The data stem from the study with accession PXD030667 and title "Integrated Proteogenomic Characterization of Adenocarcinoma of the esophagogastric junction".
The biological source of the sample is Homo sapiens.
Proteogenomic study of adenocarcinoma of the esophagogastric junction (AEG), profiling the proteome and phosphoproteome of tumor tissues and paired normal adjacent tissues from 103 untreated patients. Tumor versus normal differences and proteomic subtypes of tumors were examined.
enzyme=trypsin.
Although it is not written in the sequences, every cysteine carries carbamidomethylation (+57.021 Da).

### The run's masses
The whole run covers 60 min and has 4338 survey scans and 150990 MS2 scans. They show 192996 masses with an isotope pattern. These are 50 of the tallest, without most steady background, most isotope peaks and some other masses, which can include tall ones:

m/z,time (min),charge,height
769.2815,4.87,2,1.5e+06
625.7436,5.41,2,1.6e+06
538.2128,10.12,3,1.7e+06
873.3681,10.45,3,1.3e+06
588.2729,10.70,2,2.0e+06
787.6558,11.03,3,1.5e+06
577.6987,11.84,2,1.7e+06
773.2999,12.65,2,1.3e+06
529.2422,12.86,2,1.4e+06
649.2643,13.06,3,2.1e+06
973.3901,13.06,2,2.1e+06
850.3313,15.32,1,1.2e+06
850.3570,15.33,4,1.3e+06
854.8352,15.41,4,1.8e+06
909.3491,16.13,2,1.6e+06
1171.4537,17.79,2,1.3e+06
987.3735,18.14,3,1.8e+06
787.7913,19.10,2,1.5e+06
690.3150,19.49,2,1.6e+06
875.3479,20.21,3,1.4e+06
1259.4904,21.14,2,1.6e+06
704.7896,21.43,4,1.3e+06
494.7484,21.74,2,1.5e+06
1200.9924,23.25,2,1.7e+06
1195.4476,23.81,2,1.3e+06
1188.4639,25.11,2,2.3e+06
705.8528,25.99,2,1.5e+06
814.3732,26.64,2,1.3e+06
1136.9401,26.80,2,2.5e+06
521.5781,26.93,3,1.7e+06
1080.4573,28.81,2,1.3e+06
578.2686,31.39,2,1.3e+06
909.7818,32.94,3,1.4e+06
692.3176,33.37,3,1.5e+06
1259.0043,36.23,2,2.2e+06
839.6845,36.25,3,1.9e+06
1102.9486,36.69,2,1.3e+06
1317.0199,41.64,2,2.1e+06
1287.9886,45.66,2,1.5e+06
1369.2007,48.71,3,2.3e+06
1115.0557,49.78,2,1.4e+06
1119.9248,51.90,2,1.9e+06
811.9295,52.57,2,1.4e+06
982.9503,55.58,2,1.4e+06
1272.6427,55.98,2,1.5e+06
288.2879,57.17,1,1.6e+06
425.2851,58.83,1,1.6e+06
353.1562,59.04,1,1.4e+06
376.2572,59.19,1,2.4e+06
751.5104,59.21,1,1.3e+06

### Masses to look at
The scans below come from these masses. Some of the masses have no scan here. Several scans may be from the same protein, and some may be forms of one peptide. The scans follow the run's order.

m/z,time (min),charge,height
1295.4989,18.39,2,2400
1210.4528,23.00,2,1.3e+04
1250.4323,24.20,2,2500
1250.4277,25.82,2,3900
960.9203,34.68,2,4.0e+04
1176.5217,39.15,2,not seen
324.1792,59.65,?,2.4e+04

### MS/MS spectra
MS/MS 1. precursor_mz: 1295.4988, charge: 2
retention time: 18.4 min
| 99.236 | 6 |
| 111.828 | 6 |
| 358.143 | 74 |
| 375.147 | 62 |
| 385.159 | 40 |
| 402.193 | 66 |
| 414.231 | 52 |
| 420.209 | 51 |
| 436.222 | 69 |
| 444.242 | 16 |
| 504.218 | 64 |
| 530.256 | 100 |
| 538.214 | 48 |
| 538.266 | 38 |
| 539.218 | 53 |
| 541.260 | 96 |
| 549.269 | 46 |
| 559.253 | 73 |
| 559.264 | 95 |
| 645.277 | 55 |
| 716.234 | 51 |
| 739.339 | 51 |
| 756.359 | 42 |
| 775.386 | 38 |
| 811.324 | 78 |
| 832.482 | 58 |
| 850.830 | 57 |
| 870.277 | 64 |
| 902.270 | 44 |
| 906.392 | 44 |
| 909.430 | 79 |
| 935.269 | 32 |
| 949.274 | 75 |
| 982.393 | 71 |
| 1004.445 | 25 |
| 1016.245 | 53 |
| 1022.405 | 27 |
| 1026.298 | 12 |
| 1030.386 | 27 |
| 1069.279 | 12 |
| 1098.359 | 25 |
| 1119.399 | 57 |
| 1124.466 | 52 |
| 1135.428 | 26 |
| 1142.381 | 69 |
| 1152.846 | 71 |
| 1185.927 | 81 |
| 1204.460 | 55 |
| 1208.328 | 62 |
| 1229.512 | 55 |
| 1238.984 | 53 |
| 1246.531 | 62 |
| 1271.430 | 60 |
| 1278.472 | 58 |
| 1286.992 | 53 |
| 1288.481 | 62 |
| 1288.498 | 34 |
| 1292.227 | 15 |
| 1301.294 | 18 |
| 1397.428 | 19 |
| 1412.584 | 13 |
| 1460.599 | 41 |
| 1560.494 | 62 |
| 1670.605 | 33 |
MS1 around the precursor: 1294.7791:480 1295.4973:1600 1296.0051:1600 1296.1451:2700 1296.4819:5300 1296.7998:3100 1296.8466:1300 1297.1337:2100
First choice: ALTSADGASEEQSQNDEDNQGS(ph)EK, 30%; alternatively ALTSADGASEEQS(ph)QNDEDNQGSEK, 25%; alternatively ALTSADGAS(ph)EEQSQNDEDNQGSEK, 5%
Source protein: Small ribosomal subunit protein mS27 (MRPS27, Q92552), if the peptide is right
What each peak is for the leading candidate: 530.26 y5-H3PO4, 541.26 b6-H2O, 559.26 b6, 402.19 y4-H3PO4, 1246.53 parent-H3PO4²⁺, 1229.51 b13-H2O, 1286.99 parent-NH3²⁺, 756.36 b9-H2O, 1460.60 y13-H3PO4, 1670.61 y14-NH3, 444.24 b5

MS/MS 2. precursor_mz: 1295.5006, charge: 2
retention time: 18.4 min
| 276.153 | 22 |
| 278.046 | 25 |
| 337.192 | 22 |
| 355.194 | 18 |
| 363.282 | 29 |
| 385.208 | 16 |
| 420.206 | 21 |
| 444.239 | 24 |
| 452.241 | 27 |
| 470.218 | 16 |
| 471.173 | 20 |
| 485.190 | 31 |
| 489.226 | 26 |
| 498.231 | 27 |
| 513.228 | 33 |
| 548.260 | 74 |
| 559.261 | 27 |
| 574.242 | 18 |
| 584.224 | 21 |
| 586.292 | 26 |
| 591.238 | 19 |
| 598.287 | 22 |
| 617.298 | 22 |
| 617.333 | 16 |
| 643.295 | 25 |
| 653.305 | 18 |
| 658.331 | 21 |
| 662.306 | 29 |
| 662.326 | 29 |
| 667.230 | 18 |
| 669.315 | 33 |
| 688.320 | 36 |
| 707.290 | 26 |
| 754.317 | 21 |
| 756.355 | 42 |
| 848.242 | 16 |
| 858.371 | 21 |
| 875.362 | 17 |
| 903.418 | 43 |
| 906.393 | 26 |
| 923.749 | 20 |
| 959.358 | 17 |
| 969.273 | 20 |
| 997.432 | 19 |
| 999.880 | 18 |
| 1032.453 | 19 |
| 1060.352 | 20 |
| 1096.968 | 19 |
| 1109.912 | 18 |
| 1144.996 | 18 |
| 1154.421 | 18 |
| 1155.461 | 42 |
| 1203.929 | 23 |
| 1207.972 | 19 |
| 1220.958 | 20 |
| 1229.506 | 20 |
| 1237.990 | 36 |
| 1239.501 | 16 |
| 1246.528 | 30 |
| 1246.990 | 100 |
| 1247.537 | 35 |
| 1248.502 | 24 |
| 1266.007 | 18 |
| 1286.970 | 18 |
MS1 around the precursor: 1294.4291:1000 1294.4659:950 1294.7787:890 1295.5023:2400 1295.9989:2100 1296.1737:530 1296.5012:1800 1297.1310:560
First choice: ALTSADGASEEQS(ph)QNDEDNQGSEK, 85%
Source protein: Small ribosomal subunit protein mS27 (MRPS27, Q92552)
What each peak is: 548.26 y5, 903.42 b10, 756.36 b9-H2O, 669.32 b8-H2O, 1246.53 parent-H3PO4²⁺, 662.31 y6, 559.26 b6, 906.39 y8, 444.24 b5, 598.29 b7-H2O, 276.15 y2, 420.21 y4, 1229.51 b13-H3PO4, 1032.45 b11, 355.19 b4-H2O, 1286.97 parent-NH3²⁺

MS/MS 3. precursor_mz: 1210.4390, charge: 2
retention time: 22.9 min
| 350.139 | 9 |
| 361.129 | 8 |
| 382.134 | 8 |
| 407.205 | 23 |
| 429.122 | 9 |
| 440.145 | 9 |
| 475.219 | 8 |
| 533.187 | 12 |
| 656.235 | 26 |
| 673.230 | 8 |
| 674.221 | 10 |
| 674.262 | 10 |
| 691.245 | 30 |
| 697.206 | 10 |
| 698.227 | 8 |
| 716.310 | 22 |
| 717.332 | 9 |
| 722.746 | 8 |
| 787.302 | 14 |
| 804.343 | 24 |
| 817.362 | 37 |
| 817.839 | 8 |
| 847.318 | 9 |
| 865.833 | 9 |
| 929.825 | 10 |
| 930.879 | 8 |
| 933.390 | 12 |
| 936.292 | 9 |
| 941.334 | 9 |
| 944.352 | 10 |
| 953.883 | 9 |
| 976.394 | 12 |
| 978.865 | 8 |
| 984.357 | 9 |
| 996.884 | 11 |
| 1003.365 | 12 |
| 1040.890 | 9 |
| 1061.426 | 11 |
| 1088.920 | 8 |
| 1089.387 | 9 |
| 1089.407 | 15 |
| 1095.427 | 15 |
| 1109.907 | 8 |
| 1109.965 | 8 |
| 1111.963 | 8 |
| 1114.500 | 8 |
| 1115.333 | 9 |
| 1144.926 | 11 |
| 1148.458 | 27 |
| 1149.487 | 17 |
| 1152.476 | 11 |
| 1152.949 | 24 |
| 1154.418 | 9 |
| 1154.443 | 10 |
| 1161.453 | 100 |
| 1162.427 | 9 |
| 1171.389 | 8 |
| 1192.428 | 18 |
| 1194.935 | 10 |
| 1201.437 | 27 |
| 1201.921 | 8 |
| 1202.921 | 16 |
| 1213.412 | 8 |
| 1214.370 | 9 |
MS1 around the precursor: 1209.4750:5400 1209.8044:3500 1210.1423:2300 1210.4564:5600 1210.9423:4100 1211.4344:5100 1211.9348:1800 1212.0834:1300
First choice: NESSDSALGDS(ph)ESEDTGHDMTR, 85%
Source protein: Folliculin-interacting protein 1 (FNIP1, Q8TF40)
What each peak is: 1161.45 parent-H3PO4²⁺, 817.36 y7, 691.25 b7, 1148.46 y10, 1201.44 parent-H2O²⁺, 804.34 b8, 407.21 y3, 716.31 y6, 787.30 b8-NH3, 533.19 b5, 976.39 b10, 1144.93 y21-NH3²⁺, 1061.43 y9, 944.35 y17²⁺, 674.22 b7-NH3, 941.33 b18-NH3²⁺, 722.75 y12²⁺, 673.23 b7-H2O, 1088.92 y20²⁺, 1201.92 parent-NH3²⁺

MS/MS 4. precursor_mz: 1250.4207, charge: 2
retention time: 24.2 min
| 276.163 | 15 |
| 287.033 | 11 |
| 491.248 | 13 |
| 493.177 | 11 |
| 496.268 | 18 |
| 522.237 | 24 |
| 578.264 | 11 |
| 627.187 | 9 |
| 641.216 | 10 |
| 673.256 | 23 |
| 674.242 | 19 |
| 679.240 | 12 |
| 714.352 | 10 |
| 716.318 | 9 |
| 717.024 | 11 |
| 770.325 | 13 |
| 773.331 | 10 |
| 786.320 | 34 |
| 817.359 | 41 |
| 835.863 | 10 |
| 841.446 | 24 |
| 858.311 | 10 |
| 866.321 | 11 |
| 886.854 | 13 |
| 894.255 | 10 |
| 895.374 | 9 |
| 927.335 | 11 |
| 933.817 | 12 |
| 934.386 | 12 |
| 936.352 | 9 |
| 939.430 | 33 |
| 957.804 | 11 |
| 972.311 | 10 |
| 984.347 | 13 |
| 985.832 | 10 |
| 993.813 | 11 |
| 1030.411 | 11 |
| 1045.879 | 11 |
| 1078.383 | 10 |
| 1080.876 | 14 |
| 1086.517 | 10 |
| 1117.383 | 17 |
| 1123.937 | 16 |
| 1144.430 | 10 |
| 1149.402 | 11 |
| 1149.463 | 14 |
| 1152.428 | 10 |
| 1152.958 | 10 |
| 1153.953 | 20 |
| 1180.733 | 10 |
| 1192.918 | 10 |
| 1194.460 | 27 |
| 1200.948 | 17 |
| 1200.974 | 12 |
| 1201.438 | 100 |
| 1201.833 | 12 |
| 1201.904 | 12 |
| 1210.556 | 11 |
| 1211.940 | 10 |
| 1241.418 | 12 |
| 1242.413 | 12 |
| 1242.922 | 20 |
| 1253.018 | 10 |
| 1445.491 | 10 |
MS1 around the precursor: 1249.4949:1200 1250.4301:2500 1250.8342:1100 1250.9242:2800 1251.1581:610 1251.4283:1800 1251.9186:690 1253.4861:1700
First choice: NESSDSALGDS(ph)ES(ph)EDTGHDMTR, 45%; alternatively NESS(ph)DSALGDSES(ph)EDTGHDMTR, 10%; alternatively NESS(ph)DSALGDS(ph)ESEDTGHDMTR, 5%; alternatively NESSDS(ph)ALGDSES(ph)EDTGHDMTR, 5%
Source protein: Folliculin-interacting protein 1 (FNIP1, Q8TF40), if the peptide is right
What each peak is for the leading candidate: 1201.44 parent-H3PO4²⁺, 817.36 y7, 786.32 b8-H2O, 522.24 y4, 276.16 y2, 984.35 y17²⁺, 679.24 y11²⁺, 1241.42 parent-H2O²⁺, 1144.43 y21-H3PO4²⁺, 716.32 y6

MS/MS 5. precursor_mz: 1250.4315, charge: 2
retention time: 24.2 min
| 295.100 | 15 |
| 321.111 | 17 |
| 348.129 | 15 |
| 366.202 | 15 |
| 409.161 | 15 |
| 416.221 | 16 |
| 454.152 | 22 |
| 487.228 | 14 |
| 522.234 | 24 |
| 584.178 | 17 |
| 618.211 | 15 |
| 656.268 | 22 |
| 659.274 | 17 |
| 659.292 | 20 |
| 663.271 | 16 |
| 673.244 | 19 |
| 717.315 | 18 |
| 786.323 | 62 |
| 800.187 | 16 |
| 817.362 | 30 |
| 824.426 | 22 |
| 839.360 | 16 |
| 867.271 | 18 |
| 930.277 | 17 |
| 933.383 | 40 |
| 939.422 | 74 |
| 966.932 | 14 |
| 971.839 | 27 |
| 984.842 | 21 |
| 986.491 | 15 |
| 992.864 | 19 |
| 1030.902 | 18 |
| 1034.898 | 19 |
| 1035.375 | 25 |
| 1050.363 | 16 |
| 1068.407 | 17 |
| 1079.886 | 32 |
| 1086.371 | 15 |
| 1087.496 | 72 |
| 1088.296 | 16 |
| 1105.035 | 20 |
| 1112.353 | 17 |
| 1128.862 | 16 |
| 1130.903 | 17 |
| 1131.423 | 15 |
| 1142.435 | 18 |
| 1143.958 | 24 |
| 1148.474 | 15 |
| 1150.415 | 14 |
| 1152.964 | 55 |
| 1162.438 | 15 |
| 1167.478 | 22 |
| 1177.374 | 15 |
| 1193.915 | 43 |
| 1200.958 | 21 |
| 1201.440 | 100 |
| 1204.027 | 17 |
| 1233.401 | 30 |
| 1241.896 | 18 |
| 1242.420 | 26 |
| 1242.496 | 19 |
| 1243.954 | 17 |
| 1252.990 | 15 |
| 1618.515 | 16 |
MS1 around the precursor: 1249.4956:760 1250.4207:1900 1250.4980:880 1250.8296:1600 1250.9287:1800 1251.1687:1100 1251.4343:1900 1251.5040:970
First choice: NESSDS(ph)ALGDS(ph)ESEDTGHDMTR, 50%; alternatively NESS(ph)DSALGDS(ph)ESEDTGHDMTR, 10%; alternatively NESSDSALGDS(ph)ES(ph)EDTGHDMTR, 10%; alternatively NES(ph)SDSALGDS(ph)ESEDTGHDMTR, 10%
Source protein: Folliculin-interacting protein 1 (FNIP1, Q8TF40), if the peptide is right
What each peak is for the leading candidate: 1201.44 parent-H3PO4²⁺, 786.32 b8-H3PO4, 1079.89 y20-H3PO4²⁺, 817.36 y7, 522.23 y4, 659.29 y5, 673.24 b7-H3PO4, 992.86 y18-H3PO4²⁺, 1241.90 parent-NH3²⁺, 867.27 b8-NH3, 1148.47 y10, 1131.42 y10-NH3

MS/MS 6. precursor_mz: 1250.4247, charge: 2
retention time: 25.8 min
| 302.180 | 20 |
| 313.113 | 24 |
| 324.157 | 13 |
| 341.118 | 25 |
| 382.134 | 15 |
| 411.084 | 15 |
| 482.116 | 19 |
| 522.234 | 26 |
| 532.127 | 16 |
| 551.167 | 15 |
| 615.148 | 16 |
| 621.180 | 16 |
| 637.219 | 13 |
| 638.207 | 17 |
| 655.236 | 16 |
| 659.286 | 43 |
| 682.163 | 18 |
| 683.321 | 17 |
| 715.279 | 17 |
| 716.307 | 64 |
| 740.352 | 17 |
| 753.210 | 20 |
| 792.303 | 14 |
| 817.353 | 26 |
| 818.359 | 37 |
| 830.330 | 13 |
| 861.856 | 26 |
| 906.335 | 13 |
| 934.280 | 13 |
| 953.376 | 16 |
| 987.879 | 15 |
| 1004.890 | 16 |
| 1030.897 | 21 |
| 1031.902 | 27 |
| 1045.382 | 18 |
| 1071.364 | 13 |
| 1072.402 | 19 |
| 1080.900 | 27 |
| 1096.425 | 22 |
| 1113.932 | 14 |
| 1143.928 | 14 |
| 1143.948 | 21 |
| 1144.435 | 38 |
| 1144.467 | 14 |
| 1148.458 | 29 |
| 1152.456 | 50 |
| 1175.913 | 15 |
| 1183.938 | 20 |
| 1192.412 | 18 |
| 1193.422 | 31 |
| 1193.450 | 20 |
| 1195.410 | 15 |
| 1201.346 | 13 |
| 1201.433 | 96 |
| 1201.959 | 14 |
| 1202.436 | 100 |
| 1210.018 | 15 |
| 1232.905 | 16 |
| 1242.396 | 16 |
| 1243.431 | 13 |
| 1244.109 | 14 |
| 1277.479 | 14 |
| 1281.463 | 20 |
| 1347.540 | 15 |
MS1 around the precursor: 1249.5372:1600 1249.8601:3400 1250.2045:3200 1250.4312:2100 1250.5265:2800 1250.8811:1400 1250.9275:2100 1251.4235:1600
First choice: NES(ph)SDS(ph)ALGDSESEDTGHDMTR, 45%; alternatively NES(ph)SDSALGDS(ph)ESEDTGHDMTR, 20%; alternatively NES(ph)S(ph)DSALGDSESEDTGHDMTR, 15%
Source protein: Folliculin-interacting protein 1 (FNIP1, Q8TF40), if the peptide is right
What each peak is for the leading candidate: 1201.43 parent-H3PO4²⁺, 716.31 y6, 659.29 y5, 1148.46 y10, 817.35 y7, 522.23 y4, 313.11 b3-H3PO4, 753.21 b7-H3PO4, 682.16 b6-H3PO4, 1045.38 y19²⁺, 411.08 b3, 1277.48 y11

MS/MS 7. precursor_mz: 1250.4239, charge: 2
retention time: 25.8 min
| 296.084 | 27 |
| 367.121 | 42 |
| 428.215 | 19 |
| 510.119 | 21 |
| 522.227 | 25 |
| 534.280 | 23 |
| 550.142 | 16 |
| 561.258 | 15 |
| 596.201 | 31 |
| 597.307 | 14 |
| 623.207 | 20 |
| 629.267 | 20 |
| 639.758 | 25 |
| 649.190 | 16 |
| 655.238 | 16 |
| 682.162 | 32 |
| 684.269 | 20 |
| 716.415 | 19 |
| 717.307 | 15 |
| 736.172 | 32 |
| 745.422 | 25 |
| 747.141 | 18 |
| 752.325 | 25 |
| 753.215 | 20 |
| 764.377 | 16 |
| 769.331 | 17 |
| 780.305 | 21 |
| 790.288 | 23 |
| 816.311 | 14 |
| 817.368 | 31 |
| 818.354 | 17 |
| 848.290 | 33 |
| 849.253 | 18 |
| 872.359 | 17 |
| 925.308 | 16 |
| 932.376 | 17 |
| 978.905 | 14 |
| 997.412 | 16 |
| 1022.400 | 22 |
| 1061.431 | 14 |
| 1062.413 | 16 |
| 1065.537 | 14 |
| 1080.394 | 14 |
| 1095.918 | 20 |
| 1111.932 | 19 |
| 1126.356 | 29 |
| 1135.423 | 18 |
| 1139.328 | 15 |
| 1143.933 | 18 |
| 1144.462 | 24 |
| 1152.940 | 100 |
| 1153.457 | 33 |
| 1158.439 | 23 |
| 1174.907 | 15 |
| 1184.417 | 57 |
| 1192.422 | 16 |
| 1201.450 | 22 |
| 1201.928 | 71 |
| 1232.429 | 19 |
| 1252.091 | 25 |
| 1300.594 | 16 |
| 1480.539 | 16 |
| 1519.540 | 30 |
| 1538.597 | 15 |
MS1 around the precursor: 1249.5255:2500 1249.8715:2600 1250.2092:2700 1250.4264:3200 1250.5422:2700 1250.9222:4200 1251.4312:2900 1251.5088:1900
First choice: NESS(ph)DS(ph)ALGDSESEDTGHDMTR, 15%; alternatively NES(ph)SDS(ph)ALGDSESEDTGHDMTR, 15%; alternatively NESS(ph)DSALGDSES(ph)EDTGHDMTR, 10%; alternatively NES(ph)S(ph)DSALGDSESEDTGHDMTR, 10%
Source protein: Folliculin-interacting protein 1 (FNIP1, Q8TF40), if the peptide is right
What each peak is for the leading candidate: 1184.42 y21-H2O²⁺, 682.16 b6-H3PO4, 817.37 y7, 1519.54 y14-NH3, 522.23 y4, 1201.45 parent-H3PO4²⁺, 753.22 b7-H3PO4, 932.38 y8, 1061.43 y9

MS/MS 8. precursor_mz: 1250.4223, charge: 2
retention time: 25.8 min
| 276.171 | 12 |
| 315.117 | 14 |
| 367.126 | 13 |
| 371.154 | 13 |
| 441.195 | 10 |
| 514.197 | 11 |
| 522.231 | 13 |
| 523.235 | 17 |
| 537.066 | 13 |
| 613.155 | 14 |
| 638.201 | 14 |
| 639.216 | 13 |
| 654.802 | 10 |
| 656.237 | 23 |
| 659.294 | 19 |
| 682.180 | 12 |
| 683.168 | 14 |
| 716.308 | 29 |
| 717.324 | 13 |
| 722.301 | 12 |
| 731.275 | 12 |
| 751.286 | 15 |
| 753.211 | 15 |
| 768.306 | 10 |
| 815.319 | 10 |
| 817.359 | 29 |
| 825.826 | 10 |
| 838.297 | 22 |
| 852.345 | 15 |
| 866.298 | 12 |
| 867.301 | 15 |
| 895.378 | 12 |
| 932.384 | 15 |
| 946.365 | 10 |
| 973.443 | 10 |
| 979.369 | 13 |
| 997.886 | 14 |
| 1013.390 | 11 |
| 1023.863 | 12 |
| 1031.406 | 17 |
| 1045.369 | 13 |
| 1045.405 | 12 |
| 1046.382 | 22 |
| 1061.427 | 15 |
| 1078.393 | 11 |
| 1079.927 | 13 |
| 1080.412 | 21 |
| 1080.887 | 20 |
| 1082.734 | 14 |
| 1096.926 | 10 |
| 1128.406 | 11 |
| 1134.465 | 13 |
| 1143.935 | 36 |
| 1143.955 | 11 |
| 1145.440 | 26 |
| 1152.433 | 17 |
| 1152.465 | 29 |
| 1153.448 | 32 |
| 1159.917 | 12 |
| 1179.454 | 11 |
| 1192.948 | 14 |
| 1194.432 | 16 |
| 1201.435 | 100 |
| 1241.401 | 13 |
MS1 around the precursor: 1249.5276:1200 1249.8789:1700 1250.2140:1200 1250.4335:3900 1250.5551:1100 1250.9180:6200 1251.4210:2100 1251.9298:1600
First choice: NES(ph)SDSALGDSES(ph)EDTGHDMTR, 15%; alternatively NES(ph)SDSALGDS(ph)ESEDTGHDMTR, 15%; alternatively NESS(ph)DSALGDSES(ph)EDTGHDMTR, 15%; alternatively NESS(ph)DSALGDS(ph)ESEDTGHDMTR, 15%
Source protein: Folliculin-interacting protein 1 (FNIP1, Q8TF40), if the peptide is right
What each peak is for the leading candidate: 1201.44 parent-H3PO4²⁺, 716.31 y6, 817.36 y7, 659.29 y5, 753.21 b7-H2O, 932.38 y8, 1061.43 y9, 683.17 b6-NH3, 613.16 b5, 522.23 y4, 1045.37 y19²⁺, 1241.40 parent-H2O²⁺, 895.38 y17-H3PO4²⁺, 1045.41 b11-H3PO4, 682.18 b6-H2O, 866.30 b8-H2O, 731.28 y13-H3PO4²⁺, 276.17 y2

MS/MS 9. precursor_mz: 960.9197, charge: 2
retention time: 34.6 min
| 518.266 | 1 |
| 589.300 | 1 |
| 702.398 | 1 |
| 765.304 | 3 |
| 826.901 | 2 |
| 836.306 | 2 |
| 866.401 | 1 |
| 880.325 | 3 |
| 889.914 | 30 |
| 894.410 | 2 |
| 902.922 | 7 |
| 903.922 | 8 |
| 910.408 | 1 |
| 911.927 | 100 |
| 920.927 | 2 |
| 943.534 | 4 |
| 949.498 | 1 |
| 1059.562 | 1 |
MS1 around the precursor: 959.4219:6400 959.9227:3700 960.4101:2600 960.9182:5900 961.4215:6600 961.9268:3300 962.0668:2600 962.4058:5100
First choice: unknown

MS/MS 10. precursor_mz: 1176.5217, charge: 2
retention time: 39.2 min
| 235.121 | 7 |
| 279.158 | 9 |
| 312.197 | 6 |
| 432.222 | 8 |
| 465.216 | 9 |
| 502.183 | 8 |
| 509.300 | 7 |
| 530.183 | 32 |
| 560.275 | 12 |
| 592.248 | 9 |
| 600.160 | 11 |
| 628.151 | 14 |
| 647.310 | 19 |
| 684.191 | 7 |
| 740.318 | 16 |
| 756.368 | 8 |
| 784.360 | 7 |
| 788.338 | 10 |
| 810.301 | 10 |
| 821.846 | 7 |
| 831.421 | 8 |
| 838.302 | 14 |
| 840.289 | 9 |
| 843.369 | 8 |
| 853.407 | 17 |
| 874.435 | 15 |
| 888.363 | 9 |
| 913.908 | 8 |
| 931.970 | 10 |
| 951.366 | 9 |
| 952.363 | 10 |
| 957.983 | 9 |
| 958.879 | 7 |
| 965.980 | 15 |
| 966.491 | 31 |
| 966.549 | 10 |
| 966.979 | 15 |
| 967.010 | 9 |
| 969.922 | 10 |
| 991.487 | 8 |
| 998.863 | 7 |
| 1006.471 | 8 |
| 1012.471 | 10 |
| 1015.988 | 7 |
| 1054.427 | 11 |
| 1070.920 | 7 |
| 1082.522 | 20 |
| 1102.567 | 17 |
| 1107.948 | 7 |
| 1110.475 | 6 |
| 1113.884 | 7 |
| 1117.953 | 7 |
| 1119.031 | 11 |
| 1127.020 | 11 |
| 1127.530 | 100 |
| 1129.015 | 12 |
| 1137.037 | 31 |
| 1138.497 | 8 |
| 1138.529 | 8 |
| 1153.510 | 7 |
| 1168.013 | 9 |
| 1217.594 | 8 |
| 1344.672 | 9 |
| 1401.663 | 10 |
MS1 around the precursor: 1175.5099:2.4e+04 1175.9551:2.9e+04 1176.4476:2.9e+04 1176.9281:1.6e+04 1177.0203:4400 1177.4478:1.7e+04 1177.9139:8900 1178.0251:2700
First choice: YCS(ph)HPLLGQNVENISQQER, 99%
Source protein: Folliculin-interacting protein 1 (FNIP1, Q8TF40)
What each peak is: 1127.53 parent-H3PO4²⁺, 530.18 b4-H3PO4, 647.31 y5, 1102.57 y9, 853.41 b7-H3PO4, 740.32 b6-H3PO4, 965.98 y17-H3PO4²⁺, 874.44 y7, 628.15 b4, 838.30 b6, 560.28 y4, 600.16 a4, 810.30 a6, 952.36 b7 13C, 1401.66 y12, 888.36 b15-NH3²⁺, 1344.67 y11, 951.37 b7, 1168.01 parent-NH3²⁺, 432.22 y3, 1006.47 y17-NH3²⁺

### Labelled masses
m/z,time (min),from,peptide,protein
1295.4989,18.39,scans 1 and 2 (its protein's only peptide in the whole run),ALTSADGASEEQS(ph)QNDEDNQGSEK,MRPS27 (rests on one peptide)
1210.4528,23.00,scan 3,NESSDSALGDS(ph)ESEDTGHDMTR,FNIP1
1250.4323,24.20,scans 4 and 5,NESSDS(ph)ALGDS(ph)ESEDTGHDMTR (uncertain),"FNIP1, if the peptide is right"
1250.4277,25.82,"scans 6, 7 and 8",NES(ph)SDS(ph)ALGDSESEDTGHDMTR (only a guess),"FNIP1, if the peptide is right"
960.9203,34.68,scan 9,unknown,-
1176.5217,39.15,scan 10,YCS(ph)HPLLGQNVENISQQER,FNIP1
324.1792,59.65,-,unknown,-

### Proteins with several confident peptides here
- Scans 3 and 10: 2 peptides of Folliculin-interacting protein 1 (FNIP1, Q8TF40). These scans cover residues 612-630 and 936-957 of its 1166 residues. Scans 4, 5, 6, 7 and 8 may belong here too.